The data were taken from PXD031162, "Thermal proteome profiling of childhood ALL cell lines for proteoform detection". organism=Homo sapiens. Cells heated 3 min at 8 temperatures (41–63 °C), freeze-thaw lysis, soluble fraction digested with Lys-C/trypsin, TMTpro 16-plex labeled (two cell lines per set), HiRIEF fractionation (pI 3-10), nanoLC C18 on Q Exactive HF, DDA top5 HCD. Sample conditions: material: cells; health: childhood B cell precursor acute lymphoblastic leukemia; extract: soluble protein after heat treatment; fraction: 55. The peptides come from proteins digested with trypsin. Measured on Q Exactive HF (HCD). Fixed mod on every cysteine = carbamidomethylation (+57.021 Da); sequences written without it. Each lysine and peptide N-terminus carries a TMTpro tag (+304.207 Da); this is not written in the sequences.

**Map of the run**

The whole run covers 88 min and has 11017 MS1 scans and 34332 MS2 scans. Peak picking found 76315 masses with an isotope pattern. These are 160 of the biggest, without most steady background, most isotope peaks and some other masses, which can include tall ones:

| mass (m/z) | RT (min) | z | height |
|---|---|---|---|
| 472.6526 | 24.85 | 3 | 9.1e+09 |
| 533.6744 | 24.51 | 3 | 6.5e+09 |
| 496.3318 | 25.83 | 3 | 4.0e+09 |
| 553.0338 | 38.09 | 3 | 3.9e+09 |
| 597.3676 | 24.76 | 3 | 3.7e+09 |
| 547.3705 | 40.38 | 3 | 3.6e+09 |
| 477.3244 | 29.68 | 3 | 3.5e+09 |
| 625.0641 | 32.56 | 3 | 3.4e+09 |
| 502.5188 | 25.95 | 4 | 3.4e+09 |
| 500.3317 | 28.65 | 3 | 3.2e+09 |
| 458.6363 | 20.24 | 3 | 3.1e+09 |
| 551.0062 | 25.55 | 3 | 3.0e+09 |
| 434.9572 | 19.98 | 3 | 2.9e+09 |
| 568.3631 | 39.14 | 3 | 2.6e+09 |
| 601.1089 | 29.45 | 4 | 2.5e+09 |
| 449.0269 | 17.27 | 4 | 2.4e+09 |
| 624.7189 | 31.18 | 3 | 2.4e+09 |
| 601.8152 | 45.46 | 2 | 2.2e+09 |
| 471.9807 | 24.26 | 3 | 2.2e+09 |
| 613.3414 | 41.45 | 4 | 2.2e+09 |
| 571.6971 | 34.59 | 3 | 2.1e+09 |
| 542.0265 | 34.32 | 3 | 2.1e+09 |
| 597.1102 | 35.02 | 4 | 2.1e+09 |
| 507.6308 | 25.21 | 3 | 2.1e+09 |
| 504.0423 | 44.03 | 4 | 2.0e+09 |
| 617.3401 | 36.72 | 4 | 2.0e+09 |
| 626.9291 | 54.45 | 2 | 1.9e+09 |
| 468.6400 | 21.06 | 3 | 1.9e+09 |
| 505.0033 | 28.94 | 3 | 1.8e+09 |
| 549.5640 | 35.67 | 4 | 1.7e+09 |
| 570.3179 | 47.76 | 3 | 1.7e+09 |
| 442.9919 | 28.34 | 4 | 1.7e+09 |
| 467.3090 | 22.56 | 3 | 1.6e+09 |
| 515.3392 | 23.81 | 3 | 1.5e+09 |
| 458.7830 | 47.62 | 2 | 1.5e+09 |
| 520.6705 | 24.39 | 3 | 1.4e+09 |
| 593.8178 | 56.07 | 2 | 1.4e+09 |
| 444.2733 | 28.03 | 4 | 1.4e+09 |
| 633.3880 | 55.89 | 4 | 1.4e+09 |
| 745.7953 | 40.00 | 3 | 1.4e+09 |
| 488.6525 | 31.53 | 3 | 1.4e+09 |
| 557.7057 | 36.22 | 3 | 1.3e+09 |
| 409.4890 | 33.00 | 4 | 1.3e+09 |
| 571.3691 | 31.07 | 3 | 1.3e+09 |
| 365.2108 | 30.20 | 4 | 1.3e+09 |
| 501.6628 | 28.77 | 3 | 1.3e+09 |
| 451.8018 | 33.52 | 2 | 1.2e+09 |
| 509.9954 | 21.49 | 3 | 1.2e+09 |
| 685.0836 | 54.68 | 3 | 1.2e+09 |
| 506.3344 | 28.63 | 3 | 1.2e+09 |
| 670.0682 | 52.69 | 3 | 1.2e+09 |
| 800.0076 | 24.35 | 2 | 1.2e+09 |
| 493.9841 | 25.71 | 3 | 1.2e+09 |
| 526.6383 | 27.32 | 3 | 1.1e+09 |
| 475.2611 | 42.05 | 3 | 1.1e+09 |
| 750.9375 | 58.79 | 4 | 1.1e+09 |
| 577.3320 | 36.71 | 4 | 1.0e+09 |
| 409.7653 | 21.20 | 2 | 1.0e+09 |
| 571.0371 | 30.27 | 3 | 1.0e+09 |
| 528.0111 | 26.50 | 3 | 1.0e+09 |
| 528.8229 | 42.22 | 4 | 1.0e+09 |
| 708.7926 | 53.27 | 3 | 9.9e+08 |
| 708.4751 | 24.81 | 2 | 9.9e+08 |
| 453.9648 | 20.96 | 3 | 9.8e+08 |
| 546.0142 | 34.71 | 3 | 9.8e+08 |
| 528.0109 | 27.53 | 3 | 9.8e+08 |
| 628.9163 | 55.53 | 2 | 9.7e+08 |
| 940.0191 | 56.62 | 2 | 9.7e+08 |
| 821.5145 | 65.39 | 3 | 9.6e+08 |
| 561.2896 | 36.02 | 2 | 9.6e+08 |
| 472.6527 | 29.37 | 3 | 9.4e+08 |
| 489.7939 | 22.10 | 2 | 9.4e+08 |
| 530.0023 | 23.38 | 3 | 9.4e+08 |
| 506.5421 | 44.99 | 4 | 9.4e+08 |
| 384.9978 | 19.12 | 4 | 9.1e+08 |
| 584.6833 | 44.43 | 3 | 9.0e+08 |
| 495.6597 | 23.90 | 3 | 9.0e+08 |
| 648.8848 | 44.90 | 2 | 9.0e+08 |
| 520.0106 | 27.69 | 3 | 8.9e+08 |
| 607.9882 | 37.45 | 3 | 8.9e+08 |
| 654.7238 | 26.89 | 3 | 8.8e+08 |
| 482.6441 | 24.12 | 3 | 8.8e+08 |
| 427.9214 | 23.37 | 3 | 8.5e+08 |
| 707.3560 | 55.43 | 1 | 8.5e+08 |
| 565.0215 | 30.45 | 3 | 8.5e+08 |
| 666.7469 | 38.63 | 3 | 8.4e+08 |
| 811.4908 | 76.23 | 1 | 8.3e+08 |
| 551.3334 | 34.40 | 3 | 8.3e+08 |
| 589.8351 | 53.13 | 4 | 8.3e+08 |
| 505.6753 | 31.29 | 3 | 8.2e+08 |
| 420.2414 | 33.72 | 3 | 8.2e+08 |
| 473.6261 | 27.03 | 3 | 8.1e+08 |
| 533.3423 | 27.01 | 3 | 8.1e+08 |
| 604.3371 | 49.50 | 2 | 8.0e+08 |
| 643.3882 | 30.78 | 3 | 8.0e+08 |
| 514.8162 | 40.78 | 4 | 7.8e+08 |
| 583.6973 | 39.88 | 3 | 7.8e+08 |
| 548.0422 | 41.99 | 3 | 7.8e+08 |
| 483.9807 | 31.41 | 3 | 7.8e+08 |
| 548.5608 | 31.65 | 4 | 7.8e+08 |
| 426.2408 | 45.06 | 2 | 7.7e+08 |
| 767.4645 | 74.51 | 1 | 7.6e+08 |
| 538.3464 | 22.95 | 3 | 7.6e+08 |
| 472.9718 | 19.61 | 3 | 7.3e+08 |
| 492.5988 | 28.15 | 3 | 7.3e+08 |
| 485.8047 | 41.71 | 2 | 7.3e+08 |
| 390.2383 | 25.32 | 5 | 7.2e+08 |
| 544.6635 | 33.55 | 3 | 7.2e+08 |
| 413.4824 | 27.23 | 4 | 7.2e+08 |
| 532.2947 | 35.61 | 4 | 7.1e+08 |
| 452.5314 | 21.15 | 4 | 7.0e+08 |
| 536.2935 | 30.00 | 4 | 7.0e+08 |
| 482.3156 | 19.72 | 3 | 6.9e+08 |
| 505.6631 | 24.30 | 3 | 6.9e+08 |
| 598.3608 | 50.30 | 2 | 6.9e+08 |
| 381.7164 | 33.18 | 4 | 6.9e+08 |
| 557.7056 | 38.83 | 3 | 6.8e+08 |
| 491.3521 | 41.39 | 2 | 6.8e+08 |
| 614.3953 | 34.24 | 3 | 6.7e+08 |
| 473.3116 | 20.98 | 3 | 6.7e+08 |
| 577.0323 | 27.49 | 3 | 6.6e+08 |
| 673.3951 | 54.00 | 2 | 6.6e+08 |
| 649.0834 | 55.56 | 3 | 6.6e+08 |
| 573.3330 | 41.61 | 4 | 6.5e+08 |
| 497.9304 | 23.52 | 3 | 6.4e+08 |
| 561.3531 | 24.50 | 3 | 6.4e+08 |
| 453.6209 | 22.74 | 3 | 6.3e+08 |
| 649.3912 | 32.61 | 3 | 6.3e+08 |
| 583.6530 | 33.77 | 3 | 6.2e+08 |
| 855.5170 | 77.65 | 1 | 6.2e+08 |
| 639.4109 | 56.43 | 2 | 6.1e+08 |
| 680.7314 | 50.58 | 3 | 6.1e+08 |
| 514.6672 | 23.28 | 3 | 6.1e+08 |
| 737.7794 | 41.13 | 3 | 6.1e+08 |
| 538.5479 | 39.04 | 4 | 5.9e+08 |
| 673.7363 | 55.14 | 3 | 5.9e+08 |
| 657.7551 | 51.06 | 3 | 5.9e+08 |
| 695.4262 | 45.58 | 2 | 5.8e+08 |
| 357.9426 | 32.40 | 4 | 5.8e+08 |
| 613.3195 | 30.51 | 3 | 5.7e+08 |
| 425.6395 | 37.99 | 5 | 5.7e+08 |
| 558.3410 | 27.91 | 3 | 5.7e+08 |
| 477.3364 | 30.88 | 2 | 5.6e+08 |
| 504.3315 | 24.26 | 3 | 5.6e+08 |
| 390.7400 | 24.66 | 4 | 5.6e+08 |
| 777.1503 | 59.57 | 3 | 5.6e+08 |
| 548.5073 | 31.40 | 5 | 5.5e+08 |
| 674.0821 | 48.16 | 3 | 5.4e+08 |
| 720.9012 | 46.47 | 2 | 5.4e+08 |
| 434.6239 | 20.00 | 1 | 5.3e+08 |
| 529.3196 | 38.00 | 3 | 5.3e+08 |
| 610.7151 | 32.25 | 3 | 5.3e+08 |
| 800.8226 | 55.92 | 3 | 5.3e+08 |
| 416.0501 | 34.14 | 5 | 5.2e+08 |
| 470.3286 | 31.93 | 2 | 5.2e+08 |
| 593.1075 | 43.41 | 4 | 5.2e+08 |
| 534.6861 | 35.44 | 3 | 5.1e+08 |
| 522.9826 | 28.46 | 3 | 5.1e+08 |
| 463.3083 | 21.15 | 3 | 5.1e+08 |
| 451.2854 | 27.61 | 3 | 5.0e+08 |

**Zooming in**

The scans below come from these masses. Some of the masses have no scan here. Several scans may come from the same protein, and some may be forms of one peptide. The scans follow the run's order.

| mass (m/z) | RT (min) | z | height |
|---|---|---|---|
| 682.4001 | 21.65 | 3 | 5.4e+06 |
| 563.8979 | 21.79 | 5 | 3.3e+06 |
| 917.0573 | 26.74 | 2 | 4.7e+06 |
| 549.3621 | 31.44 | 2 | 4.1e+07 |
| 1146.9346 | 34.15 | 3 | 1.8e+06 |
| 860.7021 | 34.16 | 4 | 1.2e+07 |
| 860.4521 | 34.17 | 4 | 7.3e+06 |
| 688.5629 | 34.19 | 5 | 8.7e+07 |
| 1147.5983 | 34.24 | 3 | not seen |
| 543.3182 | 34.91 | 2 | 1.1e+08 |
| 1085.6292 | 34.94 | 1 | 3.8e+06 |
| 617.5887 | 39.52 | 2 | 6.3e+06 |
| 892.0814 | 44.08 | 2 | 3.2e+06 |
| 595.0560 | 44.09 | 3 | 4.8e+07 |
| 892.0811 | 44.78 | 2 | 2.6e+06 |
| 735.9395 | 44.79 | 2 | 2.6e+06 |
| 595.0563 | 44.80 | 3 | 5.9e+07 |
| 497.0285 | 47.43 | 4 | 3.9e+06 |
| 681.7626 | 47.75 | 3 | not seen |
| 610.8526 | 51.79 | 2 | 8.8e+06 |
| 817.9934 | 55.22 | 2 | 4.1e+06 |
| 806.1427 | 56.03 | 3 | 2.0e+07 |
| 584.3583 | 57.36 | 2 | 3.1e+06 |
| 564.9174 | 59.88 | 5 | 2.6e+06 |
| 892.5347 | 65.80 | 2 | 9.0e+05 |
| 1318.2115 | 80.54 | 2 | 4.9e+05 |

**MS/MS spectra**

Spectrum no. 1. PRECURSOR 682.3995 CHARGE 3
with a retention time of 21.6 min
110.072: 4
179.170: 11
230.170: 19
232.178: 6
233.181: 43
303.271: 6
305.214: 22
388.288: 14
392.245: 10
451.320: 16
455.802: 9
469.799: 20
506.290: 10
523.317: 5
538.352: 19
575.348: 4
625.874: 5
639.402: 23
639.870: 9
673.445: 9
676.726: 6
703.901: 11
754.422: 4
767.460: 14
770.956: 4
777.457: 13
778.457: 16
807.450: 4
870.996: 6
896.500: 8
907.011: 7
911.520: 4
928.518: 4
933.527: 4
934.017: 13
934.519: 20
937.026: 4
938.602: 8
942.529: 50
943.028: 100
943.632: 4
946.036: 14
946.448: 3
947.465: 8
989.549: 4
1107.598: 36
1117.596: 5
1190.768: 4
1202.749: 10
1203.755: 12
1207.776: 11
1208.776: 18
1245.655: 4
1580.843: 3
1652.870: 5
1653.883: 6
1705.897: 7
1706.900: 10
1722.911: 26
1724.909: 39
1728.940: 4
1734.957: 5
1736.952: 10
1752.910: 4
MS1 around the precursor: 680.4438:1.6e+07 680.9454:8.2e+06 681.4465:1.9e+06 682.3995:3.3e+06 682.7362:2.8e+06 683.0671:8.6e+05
Fragment assignments:
- 451.32: y1 +K
- 538.35: y2 +S
- 639.40: y3 +T
- 767.46: y4 +Q
- 896.50: y5 +E
- 1107.60: y7 +PN
- 392.25: b1 +S
- 506.29: b2 +N
- 938.60: b3 +K
- 469.80: b3²⁺
- 575.35: b5²⁺ +PN
- 639.87: b6²⁺ +E
- 703.90: b7²⁺ +Q
- 754.42: b8²⁺ +T
- 676.73: prec-NH3³⁺
- 305.21: whole tag
Rank 1: SNKPNEQTSK, probability 99%
From: Breast cancer type 1 susceptibility protein (BRCA1, P38398)

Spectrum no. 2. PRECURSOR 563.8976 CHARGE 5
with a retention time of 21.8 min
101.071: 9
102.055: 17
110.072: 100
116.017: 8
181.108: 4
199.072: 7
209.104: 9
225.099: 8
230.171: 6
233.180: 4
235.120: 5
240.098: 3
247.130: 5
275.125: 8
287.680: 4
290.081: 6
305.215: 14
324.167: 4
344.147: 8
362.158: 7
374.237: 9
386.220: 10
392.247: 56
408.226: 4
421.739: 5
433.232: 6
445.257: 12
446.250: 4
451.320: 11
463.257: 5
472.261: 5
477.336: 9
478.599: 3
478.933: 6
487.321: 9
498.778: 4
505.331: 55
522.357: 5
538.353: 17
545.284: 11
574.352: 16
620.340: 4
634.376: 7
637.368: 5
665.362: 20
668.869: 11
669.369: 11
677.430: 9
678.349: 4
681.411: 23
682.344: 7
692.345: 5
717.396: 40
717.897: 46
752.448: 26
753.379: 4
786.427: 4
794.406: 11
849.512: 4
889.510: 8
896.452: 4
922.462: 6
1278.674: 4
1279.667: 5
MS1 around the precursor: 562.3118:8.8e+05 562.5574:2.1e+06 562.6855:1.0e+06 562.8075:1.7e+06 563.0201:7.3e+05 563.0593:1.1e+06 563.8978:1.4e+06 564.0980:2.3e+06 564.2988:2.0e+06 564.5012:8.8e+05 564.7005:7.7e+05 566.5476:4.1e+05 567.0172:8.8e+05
Fragment assignments:
- 451.32: y1 +K
- 538.35: y2 +S
- 681.41: y3 +E(+14.02)
- 752.45: y4 +A
- 889.51: y5 +H
- 445.26: y5²⁺
- 620.34: y9²⁺
- 668.87: y10²⁺ +P
- 446.25: y10³⁺
- 717.40: y11²⁺ +P
- 478.60: y11³⁺
- 392.25: b1 +S
- 505.33: b2 +L
- 665.36: b3 +C
- 794.41: b4 +E
- 922.46: b5 +Q
- 487.32: b2-H2O
- 477.34: a2
- 637.37: a3
- 181.11: AH-CO internal
- 209.10: AH internal
- 225.10: SH internal
- 235.12: HP internal
- 247.13: HH-CO internal
- 275.13: HH internal
- 290.08: CE internal
- 324.17: VSH internal
- 344.15: SHH-H2O internal
- 362.16: SHH internal
- 408.23: PPAAA internal
- 545.28: PPAAAH internal
- 101.07: imm(Q)
- 102.06: imm(E)
- 110.07: imm(H)
- 305.22: whole tag
- 669.37: y10²⁺ M+1
- 717.90: y11²⁺ M+1
Rank 1: SLCEQVSHHPPAAAHHAE(+14.02)SK, probability 90%
From: Oxysterol-binding protein 1 (OSBP, P22059)

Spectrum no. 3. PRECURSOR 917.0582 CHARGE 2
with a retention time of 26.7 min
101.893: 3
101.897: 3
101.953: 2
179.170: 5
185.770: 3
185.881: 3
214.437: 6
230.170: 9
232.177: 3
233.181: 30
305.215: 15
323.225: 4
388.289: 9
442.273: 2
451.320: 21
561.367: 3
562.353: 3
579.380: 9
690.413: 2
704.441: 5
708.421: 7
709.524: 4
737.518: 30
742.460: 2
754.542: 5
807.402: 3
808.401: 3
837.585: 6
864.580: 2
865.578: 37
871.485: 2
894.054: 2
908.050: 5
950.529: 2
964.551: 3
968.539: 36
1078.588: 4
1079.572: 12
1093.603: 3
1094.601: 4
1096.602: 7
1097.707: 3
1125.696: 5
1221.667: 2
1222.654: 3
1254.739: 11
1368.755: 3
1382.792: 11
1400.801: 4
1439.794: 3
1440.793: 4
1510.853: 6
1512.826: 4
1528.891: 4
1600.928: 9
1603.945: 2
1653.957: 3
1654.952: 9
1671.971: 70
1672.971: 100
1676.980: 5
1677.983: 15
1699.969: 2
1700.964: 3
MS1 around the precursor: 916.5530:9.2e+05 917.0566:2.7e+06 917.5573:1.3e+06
Fragment assignments:
- 451.32: y1 +K
- 579.38: y2 +Q
- 708.42: y3 +E
- 871.49: y4 +Y
- 968.54: y5 +P
- 1096.60: y6 +Q
- 737.52: b1 +K
- 865.58: b2 +Q
- 1125.70: b4 +PY
- 1254.74: b5 +E
- 1382.79: b6 +Q
- 561.37: y2-H2O
- 562.35: y2-NH3
- 690.41: y3-H2O
- 950.53: y5-H2O
- 1078.59: y6-H2O
- 1079.57: y6-NH3
- 709.52: a1
- 837.59: a2
- 908.05: prec-H2O²⁺
- 305.22: whole tag
Rank 1: KQPYEQK, probability 99%
From: High mobility group protein B2 (HMGB2, P26583)

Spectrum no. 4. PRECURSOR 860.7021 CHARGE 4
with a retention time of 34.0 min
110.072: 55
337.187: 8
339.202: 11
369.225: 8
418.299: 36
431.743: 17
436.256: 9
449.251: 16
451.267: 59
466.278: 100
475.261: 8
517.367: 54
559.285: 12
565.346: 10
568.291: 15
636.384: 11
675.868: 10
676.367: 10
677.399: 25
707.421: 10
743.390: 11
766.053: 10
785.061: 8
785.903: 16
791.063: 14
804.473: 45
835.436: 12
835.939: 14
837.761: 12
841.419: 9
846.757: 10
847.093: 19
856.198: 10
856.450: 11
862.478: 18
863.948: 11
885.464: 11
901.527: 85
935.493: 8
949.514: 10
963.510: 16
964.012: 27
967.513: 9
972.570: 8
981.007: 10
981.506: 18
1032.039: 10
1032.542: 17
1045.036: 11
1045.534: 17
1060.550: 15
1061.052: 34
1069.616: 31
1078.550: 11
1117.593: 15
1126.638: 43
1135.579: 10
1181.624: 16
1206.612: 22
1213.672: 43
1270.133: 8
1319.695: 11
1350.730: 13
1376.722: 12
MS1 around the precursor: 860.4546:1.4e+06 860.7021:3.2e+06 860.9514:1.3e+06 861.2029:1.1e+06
Fragment assignments:
- 369.23: y3 +PPR
- 466.28: y4 +P
- 565.35: y5 +V
- 636.38: y6 +A
- 707.42: y7 +A
- 804.47: y8 +P
- 901.53: y9 +P
- 451.27: y9²⁺
- 972.57: y10 +A
- 1069.62: y11 +P
- 1126.64: y12 +G
- 1213.67: y13 +S
- 1350.73: y14 +H
- 675.87: y14²⁺
- 885.46: y18²⁺
- 963.51: y20²⁺ +GV
- 1032.04: y21²⁺ +H
- 1060.55: y22²⁺ +G
- 418.30: b1 +L
- 517.37: b2 +V
- 677.40: b3 +C
- 862.48: b5 +QG
- 949.51: b6 +S
- 1078.55: b7 +E
- 1135.58: b8 +G
- 1206.61: b9 +A
- 1319.70: b10 +L
- 1376.72: b11 +G
- 785.90: b13²⁺ +HG
- 835.44: b14²⁺ +V
- 863.95: b15²⁺ +G
- 981.01: b17²⁺ +PH
- 1045.04: b18²⁺ +Q
- 846.76: b23³⁺
- 449.25: y4-NH3
- 856.20: prec-NH3⁴⁺
- 337.19: APPA internal
- 339.20: PAAV internal
- 436.26: PPAAV internal
- 110.07: imm(H)
- 676.37: y14²⁺ M+1
- 835.94: b14²⁺ M+1
- 847.09: b23³⁺ M+1
- 856.45: prec-NH3⁴⁺ M+1
- 964.01: y20²⁺ M+1
- 981.51: b17²⁺ M+1
- 1032.54: y21²⁺ M+1
- 1045.53: b18²⁺ M+1
- 1061.05: y22²⁺ M+1
Rank 1: LVCQGSEGALGHGVGPHQHSGPAPPAAVPPPR selected as M+1, probability 90%
From: Egl nine homolog 1 (EGLN1, Q9GZT9)

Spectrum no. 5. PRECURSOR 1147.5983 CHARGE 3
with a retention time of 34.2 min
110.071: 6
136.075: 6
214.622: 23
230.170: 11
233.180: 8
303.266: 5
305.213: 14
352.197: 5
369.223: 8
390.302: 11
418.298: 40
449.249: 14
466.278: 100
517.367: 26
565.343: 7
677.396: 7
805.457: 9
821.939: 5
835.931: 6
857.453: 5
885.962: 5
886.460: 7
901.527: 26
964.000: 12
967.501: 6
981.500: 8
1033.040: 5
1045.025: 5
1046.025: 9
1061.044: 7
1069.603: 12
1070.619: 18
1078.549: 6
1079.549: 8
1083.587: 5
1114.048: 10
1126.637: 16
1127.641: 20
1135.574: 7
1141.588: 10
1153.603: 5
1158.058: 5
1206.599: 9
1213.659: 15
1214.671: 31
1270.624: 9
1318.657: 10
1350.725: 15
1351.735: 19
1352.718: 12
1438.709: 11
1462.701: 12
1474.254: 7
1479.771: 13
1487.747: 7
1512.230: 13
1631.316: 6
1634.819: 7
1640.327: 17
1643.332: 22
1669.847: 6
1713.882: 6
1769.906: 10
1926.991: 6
Fragment assignments:
- 369.22: y3 +PPR
- 466.28: y4 +P
- 565.34: y5 +V
- 901.53: y9
- 1069.60: y11 +PA
- 1126.64: y12 +G
- 1213.66: y13 +S
- 1350.73: y14 +H
- 1479.77: y15 +Q(+0.98)
- 1713.88: y17 +PH
- 857.45: y17²⁺
- 885.96: y18²⁺ +G
- 1926.99: y20 +GV
- 964.00: y20²⁺
- 1061.04: y22²⁺ +GH
- 418.30: b1 +L
- 517.37: b2 +V
- 677.40: b3 +C
- 805.46: b4 +Q
- 1078.55: b7 +GSE
- 1135.57: b8 +G
- 1206.60: b9 +A
- 1669.85: b14
- 1114.05: b19²⁺
- 1318.66: b24²⁺
- 1487.75: b28²⁺
- 352.20: y3-NH3
- 449.25: y4-NH3
- 390.30: a1
- 1141.59: prec-NH3³⁺
- 110.07: imm(H)
- 305.21: whole tag
- 886.46: y18²⁺ M+1
- 1079.55: b7 M+1
- 1127.64: y12 M+1
- 1214.67: y13 M+1
- 1351.74: y14 M+1
Rank 1: LVCQGSEGALGHGVGPHQ(+0.98)HSGPAPPAAVPPPR selected as M+1, probability 90%
From: Egl nine homolog 1 (EGLN1, Q9GZT9)

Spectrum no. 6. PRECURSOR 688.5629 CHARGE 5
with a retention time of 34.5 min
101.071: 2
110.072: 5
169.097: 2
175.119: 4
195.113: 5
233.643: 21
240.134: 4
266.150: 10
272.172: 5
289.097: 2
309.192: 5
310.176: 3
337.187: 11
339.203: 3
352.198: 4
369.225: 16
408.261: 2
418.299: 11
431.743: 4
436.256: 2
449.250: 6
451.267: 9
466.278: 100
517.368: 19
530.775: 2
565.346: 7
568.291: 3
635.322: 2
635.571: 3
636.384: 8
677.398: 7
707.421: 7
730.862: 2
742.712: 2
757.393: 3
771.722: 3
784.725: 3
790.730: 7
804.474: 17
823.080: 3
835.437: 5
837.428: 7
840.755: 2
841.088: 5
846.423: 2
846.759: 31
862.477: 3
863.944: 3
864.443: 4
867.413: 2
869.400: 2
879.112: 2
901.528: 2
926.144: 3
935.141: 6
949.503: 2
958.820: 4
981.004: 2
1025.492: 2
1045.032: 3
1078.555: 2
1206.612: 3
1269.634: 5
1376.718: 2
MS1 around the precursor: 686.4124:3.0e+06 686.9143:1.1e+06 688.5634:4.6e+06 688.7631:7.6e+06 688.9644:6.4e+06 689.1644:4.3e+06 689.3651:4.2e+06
Fragment assignments:
- 175.12: y1 +R
- 272.17: y2 +P
- 369.23: y3 +P
- 466.28: y4 +P
- 233.64: y4²⁺
- 565.35: y5 +V
- 636.38: y6 +A
- 707.42: y7 +A
- 804.47: y8 +P
- 901.53: y9 +P
- 451.27: y9²⁺
- 418.30: b1 +L
- 517.37: b2 +V
- 677.40: b3 +C
- 862.48: b5 +QG
- 949.50: b6 +S
- 1078.56: b7 +E
- 1206.61: b9 +GA
- 1376.72: b11 +LG
- 757.39: b12²⁺ +H
- 835.44: b14²⁺ +GV
- 863.94: b15²⁺ +G
- 981.00: b17²⁺ +PH
- 1045.03: b18²⁺ +Q
- 742.71: b19³⁺ +H
- 771.72: b20³⁺ +S
- 790.73: b21³⁺ +G
- 823.08: b22³⁺ +P
- 1269.63: b23²⁺ +A
- 846.76: b23³⁺
- 879.11: b24³⁺ +P
- 935.14: b26³⁺ +PA
- 958.82: b27³⁺ +A
- 352.20: y3-NH3
- 449.25: y4-NH3
- 169.10: PA internal
- 195.11: PP internal
- 240.13: PAA internal
- 266.15: PAP internal
- 289.10: CQ internal
- 337.19: APPA internal
- 339.20: PAAV internal
- 436.26: PPAAV internal
- 101.07: imm(Q)
- 110.07: imm(H)
- 864.44: b15²⁺ M+1
Rank 1: LVCQGSEGALGHGVGPHQHSGPAPPAAVPPPR, probability 99%
From: Egl nine homolog 1 (EGLN1, Q9GZT9)

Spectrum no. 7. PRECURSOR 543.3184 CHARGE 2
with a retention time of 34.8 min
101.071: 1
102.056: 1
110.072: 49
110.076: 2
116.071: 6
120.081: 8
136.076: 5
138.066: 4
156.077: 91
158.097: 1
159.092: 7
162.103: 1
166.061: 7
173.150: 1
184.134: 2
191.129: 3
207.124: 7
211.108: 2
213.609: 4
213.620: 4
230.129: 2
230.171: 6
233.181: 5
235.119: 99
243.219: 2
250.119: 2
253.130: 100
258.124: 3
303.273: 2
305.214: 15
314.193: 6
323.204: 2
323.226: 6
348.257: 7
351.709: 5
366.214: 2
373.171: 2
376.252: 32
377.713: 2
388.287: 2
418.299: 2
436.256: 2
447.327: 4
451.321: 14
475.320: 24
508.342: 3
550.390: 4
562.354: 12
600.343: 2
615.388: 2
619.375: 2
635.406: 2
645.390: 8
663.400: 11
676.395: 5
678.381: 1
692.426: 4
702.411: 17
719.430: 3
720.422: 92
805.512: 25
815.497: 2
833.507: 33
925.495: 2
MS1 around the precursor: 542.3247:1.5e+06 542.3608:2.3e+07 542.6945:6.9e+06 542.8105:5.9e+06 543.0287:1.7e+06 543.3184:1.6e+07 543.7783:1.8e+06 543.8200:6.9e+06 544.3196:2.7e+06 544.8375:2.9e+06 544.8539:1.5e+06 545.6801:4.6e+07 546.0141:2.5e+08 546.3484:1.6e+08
Fragment assignments:
- 156.08: y1 +H
- 253.13: y2 +P
- 366.21: y3 +L
- 376.25: b1 +A
- 475.32: b2 +V
- 562.35: b3 +S
- 663.40: b4 +T
- 720.42: b5 +G
- 833.51: b6 +L
- 138.07: y1-H2O
- 235.12: y2-H2O
- 645.39: b4-H2O
- 702.41: b5-H2O
- 815.50: b6-H2O
- 348.26: a1
- 447.33: a2
- 635.41: a4
- 692.43: a5
- 805.51: a6
- 110.07: imm(H)
- 305.21: whole tag
Rank 1: AVSTGLPH, probability 99%
From: Cullin-2 (CUL2, Q13617)

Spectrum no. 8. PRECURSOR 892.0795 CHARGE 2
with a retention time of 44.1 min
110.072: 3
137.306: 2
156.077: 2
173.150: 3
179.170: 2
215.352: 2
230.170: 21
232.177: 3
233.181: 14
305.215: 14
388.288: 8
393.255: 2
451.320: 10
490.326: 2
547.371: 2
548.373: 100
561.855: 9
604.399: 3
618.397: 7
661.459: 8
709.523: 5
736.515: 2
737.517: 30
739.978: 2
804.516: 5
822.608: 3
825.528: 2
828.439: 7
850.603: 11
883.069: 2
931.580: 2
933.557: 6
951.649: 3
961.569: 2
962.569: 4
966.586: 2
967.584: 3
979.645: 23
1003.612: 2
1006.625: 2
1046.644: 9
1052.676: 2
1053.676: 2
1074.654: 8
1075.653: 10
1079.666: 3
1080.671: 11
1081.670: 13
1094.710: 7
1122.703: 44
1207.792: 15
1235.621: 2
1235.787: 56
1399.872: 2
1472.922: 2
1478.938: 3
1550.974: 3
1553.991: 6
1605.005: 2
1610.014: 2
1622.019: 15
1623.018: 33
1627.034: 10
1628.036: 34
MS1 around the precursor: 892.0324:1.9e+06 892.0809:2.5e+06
Fragment assignments:
- 451.32: y1 +K
- 548.37: y2 +P
- 661.46: y3 +I
- 804.52: y4 +E(+14.02)
- 933.56: y5 +E
- 1046.64: y6 +L
- 737.52: b1 +K
- 850.60: b2 +L
- 979.65: b3 +E
- 1122.70: b4 +E(+14.02)
- 561.86: b4²⁺
- 1235.79: b5 +I
- 618.40: b5²⁺
- 709.52: a1
- 822.61: a2
- 951.65: a3
- 1094.71: a4
- 1207.79: a5
- 883.07: prec-H2O²⁺
- 305.22: whole tag
Rank 1: KLEE(+14.02)IPK, probability 90%
From: 26S proteasome non-ATPase regulatory subunit 12 (PSMD12, O00232)

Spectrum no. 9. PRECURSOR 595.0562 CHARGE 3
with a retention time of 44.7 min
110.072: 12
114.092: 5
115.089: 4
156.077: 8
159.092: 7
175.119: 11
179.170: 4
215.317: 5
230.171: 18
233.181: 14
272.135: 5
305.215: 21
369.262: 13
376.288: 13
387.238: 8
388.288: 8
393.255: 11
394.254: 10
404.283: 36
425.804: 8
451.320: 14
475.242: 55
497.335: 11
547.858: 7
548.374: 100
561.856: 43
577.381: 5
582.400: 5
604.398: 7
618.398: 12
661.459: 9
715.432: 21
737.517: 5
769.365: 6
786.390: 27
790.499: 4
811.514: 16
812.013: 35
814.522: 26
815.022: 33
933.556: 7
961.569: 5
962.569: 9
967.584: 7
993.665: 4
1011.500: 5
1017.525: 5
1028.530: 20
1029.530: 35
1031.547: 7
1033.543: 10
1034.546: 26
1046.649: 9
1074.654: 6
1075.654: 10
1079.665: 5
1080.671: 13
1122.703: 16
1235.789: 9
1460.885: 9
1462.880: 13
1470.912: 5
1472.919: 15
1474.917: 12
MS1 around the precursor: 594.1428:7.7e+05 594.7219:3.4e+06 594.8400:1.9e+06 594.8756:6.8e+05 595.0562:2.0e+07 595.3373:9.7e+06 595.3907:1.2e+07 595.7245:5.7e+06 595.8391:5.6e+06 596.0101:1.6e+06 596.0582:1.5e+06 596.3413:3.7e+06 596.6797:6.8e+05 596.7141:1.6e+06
Same neutral mass as scan 8, at another charge. A modification may sit on another residue here, which would move the fragments between the two sites. Recurring here: that scan's b4²⁺, b5, b5²⁺, y1, y2, y3, y5 and y6.
Fragment assignments:
- 451.32: y1 +K
- 548.37: y2 +P
- 661.46: y3 +I
- 790.50: y4 +E
- 933.56: y5 +E(+14.02)
- 1046.65: y6 +L
- 737.52: b1 +K
- 369.26: b1²⁺
- 425.80: b2²⁺ +L
- 993.67: b3 +E(+14.02)
- 497.34: b3²⁺
- 1122.70: b4 +E
- 561.86: b4²⁺
- 1235.79: b5 +I
- 618.40: b5²⁺
- 387.24: y4-NH3²⁺
- 305.22: whole tag
Rank 1: KLE(+14.02)EIPK, probability 90%
From: 26S proteasome non-ATPase regulatory subunit 12 (PSMD12, O00232)

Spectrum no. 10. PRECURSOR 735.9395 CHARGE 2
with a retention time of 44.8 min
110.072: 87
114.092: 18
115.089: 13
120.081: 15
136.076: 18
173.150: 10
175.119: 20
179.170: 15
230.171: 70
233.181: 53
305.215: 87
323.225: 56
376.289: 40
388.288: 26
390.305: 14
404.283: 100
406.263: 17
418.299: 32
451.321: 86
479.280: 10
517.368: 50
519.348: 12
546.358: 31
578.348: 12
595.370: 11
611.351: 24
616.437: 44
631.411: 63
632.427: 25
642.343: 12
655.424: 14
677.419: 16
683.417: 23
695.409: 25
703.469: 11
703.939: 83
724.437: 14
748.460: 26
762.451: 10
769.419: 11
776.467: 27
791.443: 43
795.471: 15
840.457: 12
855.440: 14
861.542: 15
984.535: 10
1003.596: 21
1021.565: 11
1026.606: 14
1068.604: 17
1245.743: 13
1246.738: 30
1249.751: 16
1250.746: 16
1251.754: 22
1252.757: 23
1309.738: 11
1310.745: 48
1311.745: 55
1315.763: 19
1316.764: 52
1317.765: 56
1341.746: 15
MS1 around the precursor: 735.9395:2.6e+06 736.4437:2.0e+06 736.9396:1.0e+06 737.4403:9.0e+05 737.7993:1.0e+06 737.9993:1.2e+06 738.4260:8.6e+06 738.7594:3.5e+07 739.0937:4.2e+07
Fragment assignments:
- 451.32: y1 +K
- 695.41: y3 +PM(+15.99)
- 855.44: y4 +C
- 404.28: b1 +V
- 517.37: b2 +L
- 616.44: b3 +V
- 776.47: b4 +C
- 631.41: y3-CH4SO
- 791.44: y4-CH4SO
- 1003.60: y6-CH4SO
- 376.29: a1
- 703.94: prec-CH4SO²⁺
- 305.22: whole tag
Rank 1: VLVCPM(+15.99)K, probability 99%
From: Retinoblastoma-binding protein 5 (RBBP5, Q15291)

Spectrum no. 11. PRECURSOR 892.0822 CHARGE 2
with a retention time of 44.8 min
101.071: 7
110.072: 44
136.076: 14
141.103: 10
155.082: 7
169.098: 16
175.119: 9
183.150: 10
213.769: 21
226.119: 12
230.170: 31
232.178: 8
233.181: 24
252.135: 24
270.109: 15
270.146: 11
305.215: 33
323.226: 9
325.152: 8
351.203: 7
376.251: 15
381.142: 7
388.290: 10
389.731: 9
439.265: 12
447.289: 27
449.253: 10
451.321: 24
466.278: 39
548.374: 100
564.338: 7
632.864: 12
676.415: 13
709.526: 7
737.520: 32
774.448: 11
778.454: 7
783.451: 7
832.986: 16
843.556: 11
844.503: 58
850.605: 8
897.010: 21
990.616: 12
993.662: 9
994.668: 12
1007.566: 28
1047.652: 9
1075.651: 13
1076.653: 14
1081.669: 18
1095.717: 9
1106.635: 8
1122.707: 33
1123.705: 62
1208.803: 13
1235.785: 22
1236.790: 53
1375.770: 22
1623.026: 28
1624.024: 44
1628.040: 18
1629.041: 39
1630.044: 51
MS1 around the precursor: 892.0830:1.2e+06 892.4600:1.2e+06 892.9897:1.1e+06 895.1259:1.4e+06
Same neutral mass as scan 9, in a different charge state and at about the same time. The peaks in common include scan 9's b1, b3, b4, b5, y1 and y2.
Fragment assignments:
- 451.32: y1 +K
- 548.37: y2 +P
- 737.52: b1 +K
- 850.61: b2 +L
- 993.66: b3 +E(+14.02)
- 1122.71: b4 +E
- 1235.79: b5 +I
- 709.53: a1
- 305.22: whole tag
Rank 1: KLE(+14.02)EIPK, probability 85%; alternatively anything else, probability 15%
From: 26S proteasome non-ATPase regulatory subunit 12 (PSMD12, O00232)

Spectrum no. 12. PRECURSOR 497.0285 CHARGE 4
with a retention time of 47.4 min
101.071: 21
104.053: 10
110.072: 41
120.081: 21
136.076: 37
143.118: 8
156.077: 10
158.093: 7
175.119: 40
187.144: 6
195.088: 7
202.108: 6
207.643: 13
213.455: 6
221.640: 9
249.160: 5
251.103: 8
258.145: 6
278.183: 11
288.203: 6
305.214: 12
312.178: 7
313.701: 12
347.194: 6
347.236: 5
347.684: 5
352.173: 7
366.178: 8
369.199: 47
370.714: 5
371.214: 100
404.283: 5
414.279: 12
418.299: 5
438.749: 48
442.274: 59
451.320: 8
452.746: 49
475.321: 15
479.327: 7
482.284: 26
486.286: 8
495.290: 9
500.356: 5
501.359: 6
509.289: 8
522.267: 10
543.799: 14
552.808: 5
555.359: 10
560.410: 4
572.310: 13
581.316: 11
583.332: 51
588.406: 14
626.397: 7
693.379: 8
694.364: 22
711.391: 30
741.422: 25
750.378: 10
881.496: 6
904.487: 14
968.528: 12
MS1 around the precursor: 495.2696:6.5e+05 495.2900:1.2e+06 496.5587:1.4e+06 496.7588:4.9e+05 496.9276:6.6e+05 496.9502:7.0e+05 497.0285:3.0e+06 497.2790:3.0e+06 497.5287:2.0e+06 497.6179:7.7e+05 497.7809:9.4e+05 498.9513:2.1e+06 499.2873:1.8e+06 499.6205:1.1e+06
Fragment assignments:
- 175.12: y1 +R
- 312.18: y2 +H
- 369.20: y3 +G
- 482.28: y4 +I
- 583.33: y5 +T
- 711.39: y6 +Q
- 881.50: y8 +GI
- 968.53: y9 +S
- 442.27: b1 +H
- 221.64: b1²⁺
- 555.36: b2 +I
- 278.18: b2²⁺
- 626.40: b3 +A
- 313.70: b3²⁺
- 741.42: b4 +N(+0.98)
- 371.21: b4²⁺
- 904.49: b5 +Y
- 452.75: b5²⁺
- 509.29: b6²⁺ +I
- 552.81: b7²⁺ +S
- 581.32: b8²⁺ +G
- 158.09: y1-NH3
- 352.17: y3-NH3
- 693.38: y6-H2O
- 694.36: y6-NH3
- 347.19: y6-H2O²⁺
- 347.68: y6-NH3²⁺
- 543.80: b7-H2O²⁺
- 572.31: b8-H2O²⁺
- 414.28: a1
- 195.09: GH internal
- 258.15: ISG internal
- 101.07: imm(Q)
- 110.07: imm(H)
- 136.08: imm(Y)
- 305.21: whole tag
Rank 1: HIAN(+0.98)YISGIQTIGHR, probability 99%
From: Splicing factor 3B subunit 3 (SF3B3, Q15393)

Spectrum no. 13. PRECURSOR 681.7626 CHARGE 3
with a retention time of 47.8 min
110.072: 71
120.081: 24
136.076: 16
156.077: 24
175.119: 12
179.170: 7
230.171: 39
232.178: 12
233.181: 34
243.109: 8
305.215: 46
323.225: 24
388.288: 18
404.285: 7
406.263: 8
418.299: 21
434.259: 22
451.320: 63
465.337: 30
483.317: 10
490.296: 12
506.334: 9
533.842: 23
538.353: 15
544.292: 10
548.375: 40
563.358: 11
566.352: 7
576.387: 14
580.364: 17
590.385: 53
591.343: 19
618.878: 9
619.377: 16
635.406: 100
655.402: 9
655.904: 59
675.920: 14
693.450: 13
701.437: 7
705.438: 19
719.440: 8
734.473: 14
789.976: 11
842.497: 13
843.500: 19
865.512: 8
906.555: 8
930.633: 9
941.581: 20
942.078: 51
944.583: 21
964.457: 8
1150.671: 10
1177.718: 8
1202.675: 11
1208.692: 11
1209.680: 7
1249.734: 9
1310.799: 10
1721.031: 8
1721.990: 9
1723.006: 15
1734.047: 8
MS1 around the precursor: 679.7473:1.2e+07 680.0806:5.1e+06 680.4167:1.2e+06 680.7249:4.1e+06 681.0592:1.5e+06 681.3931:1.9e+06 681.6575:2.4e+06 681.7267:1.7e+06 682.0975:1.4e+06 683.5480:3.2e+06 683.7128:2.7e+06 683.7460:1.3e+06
Fragment assignments: none
Rank 1: no peptide assigned

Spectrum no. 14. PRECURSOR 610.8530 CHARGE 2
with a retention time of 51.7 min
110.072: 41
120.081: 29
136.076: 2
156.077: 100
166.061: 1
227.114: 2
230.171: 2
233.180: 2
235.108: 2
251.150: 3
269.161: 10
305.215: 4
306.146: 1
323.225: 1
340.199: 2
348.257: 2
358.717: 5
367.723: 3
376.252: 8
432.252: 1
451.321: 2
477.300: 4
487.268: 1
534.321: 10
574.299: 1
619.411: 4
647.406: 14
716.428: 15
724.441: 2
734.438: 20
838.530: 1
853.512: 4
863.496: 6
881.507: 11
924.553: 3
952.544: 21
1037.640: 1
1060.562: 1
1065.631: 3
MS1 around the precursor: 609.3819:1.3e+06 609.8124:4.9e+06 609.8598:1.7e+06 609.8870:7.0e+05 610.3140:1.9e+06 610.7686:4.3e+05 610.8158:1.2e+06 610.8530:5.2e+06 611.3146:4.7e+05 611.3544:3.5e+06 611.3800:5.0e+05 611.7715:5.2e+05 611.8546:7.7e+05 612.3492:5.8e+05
Fragment assignments:
- 156.08: y1 +H
- 269.16: y2 +I
- 340.20: y3 +A
- 487.27: y4 +F
- 574.30: y5 +S
- 376.25: b1 +A
- 477.30: b2 +T
- 534.32: b3 +G
- 647.41: b4 +I
- 734.44: b5 +S
- 881.51: b6 +F
- 952.54: b7 +A
- 1065.63: b8 +I
- 251.15: y2-H2O
- 716.43: b5-H2O
- 863.50: b6-H2O
- 348.26: a1
- 619.41: a4
- 853.51: a6
- 924.55: a7
- 1037.64: a8
- 235.11: SF internal
- 306.15: SFA internal
- 110.07: imm(H)
- 120.08: imm(F)
- 305.22: whole tag
Rank 1: ATGISFAIH, probability 99%
From: Splicing factor 3B subunit 3 (SF3B3, Q15393)

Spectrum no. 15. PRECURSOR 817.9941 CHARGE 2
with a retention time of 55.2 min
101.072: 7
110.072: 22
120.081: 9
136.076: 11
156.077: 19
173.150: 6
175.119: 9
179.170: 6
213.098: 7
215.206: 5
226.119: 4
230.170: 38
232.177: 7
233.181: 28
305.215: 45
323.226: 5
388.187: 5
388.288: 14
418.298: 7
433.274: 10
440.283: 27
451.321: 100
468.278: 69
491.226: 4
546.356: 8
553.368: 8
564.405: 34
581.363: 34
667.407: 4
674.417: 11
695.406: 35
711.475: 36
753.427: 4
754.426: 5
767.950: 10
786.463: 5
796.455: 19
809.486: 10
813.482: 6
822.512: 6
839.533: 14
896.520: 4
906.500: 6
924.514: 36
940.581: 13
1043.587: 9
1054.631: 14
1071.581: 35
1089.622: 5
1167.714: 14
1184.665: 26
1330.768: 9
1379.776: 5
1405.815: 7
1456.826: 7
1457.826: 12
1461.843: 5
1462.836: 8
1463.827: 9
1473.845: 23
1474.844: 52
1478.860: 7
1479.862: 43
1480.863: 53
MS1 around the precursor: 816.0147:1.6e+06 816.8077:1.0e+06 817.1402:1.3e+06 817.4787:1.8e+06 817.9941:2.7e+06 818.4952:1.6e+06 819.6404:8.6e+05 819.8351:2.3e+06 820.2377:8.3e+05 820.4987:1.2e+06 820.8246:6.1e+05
Fragment assignments:
- 451.32: y1 +K
- 564.41: y2 +I
- 711.48: y3 +F
- 839.53: y4 +Q
- 940.58: y5 +T
- 1054.63: y6 +N
- 1167.71: y7 +L
- 468.28: b1 +Y
- 581.36: b2 +L
- 695.41: b3 +N
- 796.46: b4 +T
- 924.51: b5 +Q
- 1071.58: b6 +F
- 1184.67: b7 +I
- 822.51: y4-NH3
- 906.50: b5-H2O
- 440.28: a1
- 553.37: a2
- 667.41: a3
- 896.52: a5
- 1043.59: a6
- 809.49: prec-NH3²⁺
- 491.23: NTQF internal
- 101.07: imm(Q)
- 120.08: imm(F)
- 136.08: imm(Y)
- 305.22: whole tag
Rank 1: YLNTQFIK, probability 99%
From: Cullin-2 (CUL2, Q13617)

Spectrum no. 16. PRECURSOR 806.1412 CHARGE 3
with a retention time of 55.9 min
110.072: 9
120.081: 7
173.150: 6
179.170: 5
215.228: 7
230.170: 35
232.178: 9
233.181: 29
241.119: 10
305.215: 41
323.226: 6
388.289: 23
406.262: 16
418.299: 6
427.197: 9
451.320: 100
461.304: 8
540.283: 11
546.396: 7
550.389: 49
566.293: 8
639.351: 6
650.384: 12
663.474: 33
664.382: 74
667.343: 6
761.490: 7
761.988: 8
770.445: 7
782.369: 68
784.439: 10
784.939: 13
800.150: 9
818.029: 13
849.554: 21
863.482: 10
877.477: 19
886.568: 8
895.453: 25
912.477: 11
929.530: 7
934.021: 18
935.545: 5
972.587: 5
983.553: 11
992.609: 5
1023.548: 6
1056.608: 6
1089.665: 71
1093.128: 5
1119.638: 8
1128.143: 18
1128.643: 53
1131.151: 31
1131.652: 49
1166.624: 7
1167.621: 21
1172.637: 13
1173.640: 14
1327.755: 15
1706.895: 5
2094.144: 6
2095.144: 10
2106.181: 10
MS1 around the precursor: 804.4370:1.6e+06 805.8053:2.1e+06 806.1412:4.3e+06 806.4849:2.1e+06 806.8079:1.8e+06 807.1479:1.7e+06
Fragment assignments:
- 451.32: y1 +K
- 550.39: y2 +V
- 663.47: y3 +L
- 849.55: y4 +W
- 992.61: y5 +E(+14.02)
- 1089.67: y6 +P
- 761.49: y7²⁺ +K
- 818.03: y8²⁺ +I
- 406.26: b1 +T
- 566.29: b2 +C
- 667.34: b3 +T
- 782.37: b4 +D
- 895.45: b5 +I
- 1327.76: b6 +K
- 664.38: b6²⁺
- 784.44: b8²⁺ +PE(+14.02)
- 877.48: b9²⁺ +W
- 934.02: b10²⁺ +L
- 983.55: b11²⁺ +V
- 639.35: a3
- 241.12: PE(+14.02) internal
- 427.20: PE(+14.02)W internal
- 540.28: PE(+14.02)WL internal
- 546.40: IK internal
- 305.22: whole tag
- 761.99: y7²⁺ M+1
- 784.94: b8²⁺ M+1
Rank 1: TCTDIKPE(+14.02)WLVK, probability 90%
From: ATP-dependent RNA helicase DHX15 (DHX15, O43143)

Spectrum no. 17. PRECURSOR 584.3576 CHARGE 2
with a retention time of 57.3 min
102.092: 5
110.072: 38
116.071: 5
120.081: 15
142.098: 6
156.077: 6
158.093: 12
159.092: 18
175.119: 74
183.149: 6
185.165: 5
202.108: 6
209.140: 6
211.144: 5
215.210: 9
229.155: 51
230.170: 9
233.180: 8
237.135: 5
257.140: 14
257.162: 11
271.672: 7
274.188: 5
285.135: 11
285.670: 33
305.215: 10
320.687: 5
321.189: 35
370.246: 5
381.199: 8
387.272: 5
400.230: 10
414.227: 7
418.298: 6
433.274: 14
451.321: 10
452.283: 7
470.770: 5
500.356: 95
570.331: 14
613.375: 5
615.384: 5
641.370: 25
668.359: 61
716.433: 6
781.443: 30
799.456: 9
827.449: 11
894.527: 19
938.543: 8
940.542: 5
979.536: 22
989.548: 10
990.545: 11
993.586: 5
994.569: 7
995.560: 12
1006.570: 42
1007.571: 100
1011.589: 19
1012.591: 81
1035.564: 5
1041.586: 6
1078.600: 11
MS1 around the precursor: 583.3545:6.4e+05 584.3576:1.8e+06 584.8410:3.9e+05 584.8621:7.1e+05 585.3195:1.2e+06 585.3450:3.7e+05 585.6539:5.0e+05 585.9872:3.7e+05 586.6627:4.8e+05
Fragment assignments:
- 175.12: y1 +R
- 274.19: y2 +V
- 387.27: y3 +L
- 500.36: y4 +I
- 615.38: y5 +D
- 716.43: y6 +T
- 452.28: b1 +F
- 668.36: b3 +TD
- 781.44: b4 +I
- 894.53: b5 +L
- 158.09: y1-NH3
- 257.16: y2-NH3
- 370.25: y3-NH3
- 120.08: imm(F)
- 305.22: whole tag
Rank 1: FTDILVR, probability 99%
From: ATP-dependent RNA helicase DHX15 (DHX15, O43143)

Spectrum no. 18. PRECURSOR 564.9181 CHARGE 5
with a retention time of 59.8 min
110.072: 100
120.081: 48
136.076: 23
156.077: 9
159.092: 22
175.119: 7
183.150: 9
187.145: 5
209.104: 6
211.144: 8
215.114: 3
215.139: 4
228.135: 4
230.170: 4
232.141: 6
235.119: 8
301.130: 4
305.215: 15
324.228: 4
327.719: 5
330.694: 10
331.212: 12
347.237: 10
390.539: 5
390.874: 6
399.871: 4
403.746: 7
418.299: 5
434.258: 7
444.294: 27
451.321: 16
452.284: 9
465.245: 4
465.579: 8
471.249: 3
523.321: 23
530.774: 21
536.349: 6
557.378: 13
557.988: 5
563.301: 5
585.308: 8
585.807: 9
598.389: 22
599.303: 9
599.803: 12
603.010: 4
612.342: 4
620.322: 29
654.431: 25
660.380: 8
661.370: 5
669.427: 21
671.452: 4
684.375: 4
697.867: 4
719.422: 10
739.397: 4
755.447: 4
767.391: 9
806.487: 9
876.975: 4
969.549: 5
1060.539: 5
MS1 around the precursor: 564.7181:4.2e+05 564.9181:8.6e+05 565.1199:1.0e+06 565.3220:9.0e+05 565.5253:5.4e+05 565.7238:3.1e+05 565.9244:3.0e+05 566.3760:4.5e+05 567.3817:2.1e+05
Fragment assignments:
- 451.32: y1 +K
- 598.39: y2 +F
- 669.43: y3 +A
- 806.49: y4 +H
- 403.75: y4²⁺
- 969.55: y5 +Y
- 755.45: y10²⁺
- 452.28: b1 +F
- 523.32: b2 +A
- 660.38: b3 +H
- 330.69: b3²⁺
- 1060.54: b7
- 530.77: b7²⁺
- 599.30: b8²⁺ +H
- 399.87: b8³⁺
- 471.25: b10³⁺ +LT
- 187.15: LT-CO internal
- 209.10: AH internal
- 215.14: LT internal
- 228.14: LN internal
- 301.13: YH internal
- 110.07: imm(H)
- 120.08: imm(F)
- 136.08: imm(Y)
- 305.22: whole tag
- 599.80: b8²⁺ M+1
Rank 1: FAHIDGDHLTLLNVYHAFK selected as M+1, probability 98%
From: ATP-dependent RNA helicase DHX15 (DHX15, O43143)

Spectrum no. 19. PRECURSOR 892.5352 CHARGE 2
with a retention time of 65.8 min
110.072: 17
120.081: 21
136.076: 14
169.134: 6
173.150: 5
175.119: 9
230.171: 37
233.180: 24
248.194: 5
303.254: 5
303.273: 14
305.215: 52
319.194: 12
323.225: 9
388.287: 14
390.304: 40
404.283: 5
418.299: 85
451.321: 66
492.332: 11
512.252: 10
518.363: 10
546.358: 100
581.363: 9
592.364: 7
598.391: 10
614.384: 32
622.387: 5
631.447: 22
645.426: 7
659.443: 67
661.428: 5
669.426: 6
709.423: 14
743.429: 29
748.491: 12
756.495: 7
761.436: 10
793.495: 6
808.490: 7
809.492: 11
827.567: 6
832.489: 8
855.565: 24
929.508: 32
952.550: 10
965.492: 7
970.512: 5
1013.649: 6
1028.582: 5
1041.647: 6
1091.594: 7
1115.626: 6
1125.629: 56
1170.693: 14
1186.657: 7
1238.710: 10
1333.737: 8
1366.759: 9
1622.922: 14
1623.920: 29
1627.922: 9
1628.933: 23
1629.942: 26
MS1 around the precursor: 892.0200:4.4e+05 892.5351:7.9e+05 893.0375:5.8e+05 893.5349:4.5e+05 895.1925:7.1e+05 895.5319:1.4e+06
Fragment assignments:
- 451.32: y1 +K
- 614.38: y2 +Y
- 743.43: y3 +E
- 929.51: y4 +W
- 1028.58: y5 +V
- 1125.63: y6 +P
- 1238.71: y7 +L
- 1366.76: y8 +Q
- 418.30: b1 +L
- 546.36: b2 +Q
- 659.44: b3 +L
- 756.50: b4 +P
- 855.57: b5 +V
- 1041.65: b6 +W
- 1170.69: b7 +E
- 390.30: a1
- 518.36: a2
- 631.45: a3
- 827.57: a5
- 1013.65: a6
- 512.25: PVWE internal
- 136.08: imm(Y)
- 305.22: whole tag
Rank 1: LQLPVWEYK, probability 99%
From: ATP-dependent RNA helicase DHX15 (DHX15, O43143)

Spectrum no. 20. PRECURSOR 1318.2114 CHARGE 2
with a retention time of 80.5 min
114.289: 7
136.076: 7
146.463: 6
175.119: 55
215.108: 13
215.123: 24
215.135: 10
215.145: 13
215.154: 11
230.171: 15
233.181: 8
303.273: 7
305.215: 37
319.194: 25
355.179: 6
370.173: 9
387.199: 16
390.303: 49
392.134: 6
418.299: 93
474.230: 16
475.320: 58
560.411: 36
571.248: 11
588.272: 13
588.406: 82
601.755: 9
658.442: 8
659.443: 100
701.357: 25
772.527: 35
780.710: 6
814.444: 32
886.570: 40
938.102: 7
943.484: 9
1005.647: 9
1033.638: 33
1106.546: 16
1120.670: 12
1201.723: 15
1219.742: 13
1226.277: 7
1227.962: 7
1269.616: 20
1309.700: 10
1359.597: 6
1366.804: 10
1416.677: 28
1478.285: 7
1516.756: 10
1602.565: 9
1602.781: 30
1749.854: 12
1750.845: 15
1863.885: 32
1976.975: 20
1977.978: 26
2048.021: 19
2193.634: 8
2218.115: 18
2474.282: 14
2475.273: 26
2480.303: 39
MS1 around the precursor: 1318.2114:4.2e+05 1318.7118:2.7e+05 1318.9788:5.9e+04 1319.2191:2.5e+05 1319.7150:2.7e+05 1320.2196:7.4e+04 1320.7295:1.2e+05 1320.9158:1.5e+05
Fragment assignments:
- 175.12: y1 +R
- 387.20: y3 +PD
- 474.23: y4 +S
- 588.27: y5 +N
- 701.36: y6 +L
- 814.44: y7 +I
- 943.48: y8 +E
- 1106.55: y9 +Y
- 1269.62: y10 +Y
- 1416.68: y11 +F
- 1602.78: y13 +SV
- 1749.85: y14 +F
- 1863.89: y15 +N
- 1976.98: y16 +L
- 2048.02: y17 +A
- 2218.12: y19 +GL
- 418.30: b1 +L
- 475.32: b2 +G
- 588.41: b3 +L
- 659.44: b4 +A
- 772.53: b5 +L
- 886.57: b6 +N
- 1033.64: b7 +F
- 1120.67: b8 +S
- 1219.74: b9 +V
- 1366.80: b10 +F
- 370.17: y3-NH3
- 571.25: y5-NH3
- 1201.72: b9-H2O
- 390.30: a1
- 560.41: a3
- 1005.65: a7
- 1309.70: prec-NH3²⁺
- 136.08: imm(Y)
- 305.22: whole tag
- 1750.85: y14 M+1
- 1977.98: y16 M+1
Rank 1: LGLALNFSVFYYEILNSPDR, probability 99%
From: 14-3-3 protein epsilon (YWHAE, P62258)

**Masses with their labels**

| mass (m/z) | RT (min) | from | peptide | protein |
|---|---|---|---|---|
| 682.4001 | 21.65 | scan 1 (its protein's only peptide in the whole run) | SNKPNEQTSK | BRCA1 (rests on one peptide) |
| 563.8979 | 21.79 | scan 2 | SLCEQVSHHPPAAAHHAE(+14.02)SK | OSBP |
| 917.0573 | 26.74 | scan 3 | KQPYEQK | HMGB2 |
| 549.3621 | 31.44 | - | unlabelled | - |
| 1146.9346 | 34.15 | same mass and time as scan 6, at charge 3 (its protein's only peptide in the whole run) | LVCQGSEGALGHGVGPHQHSGPAPPAAVPPPR | EGLN1 (rests on one peptide) |
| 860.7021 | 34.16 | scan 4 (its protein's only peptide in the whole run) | LVCQGSEGALGHGVGPHQHSGPAPPAAVPPPR selected as M+1 | EGLN1 (rests on one peptide) |
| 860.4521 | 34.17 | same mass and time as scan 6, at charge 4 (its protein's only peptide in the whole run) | LVCQGSEGALGHGVGPHQHSGPAPPAAVPPPR | EGLN1 (rests on one peptide) |
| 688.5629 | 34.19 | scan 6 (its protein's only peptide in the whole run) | LVCQGSEGALGHGVGPHQHSGPAPPAAVPPPR | EGLN1 (rests on one peptide) |
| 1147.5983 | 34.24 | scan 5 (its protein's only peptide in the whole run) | LVCQGSEGALGHGVGPHQ(+0.98)HSGPAPPAAVPPPR selected as M+1 | EGLN1 (rests on one peptide) |
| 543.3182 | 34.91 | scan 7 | AVSTGLPH | CUL2 |
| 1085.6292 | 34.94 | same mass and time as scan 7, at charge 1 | AVSTGLPH | CUL2 |
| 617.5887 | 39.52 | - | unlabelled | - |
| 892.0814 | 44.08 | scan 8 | KLEE(+14.02)IPK | PSMD12 |
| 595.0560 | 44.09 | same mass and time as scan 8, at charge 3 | KLEE(+14.02)IPK | PSMD12 |
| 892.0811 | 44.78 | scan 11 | KLE(+14.02)EIPK | PSMD12 |
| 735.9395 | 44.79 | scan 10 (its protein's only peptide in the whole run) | VLVCPM(+15.99)K | RBBP5 (rests on one peptide) |
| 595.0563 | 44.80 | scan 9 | KLE(+14.02)EIPK | PSMD12 |
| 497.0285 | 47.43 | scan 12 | HIAN(+0.98)YISGIQTIGHR | SF3B3 |
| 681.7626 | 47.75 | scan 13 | unlabelled | - |
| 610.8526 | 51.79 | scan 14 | ATGISFAIH | SF3B3 |
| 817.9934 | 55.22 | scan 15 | YLNTQFIK | CUL2 |
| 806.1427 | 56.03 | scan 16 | TCTDIKPE(+14.02)WLVK | DHX15 |
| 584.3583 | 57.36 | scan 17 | FTDILVR | DHX15 |
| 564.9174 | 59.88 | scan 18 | FAHIDGDHLTLLNVYHAFK selected as M+1 | DHX15 |
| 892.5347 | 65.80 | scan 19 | LQLPVWEYK | DHX15 |
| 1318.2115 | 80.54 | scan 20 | LGLALNFSVFYYEILNSPDR | YWHAE |

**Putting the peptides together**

- Scans 7 and 15: 2 peptides of Cullin-2 (CUL2, Q13617). These scans cover residues 107-114 and 303-310 of its 745 residues.
- Scans 12 and 14: 2 peptides of Splicing factor 3B subunit 3 (SF3B3, Q15393). These scans cover residues 11-19 and 985-999 of its 1217 residues.
- Scans 16, 17, 18 and 19: 4 peptides of ATP-dependent RNA helicase DHX15 (DHX15, O43143). These scans cover residues 135-143, 146-152, 617-635 and 749-760 of its 795 residues.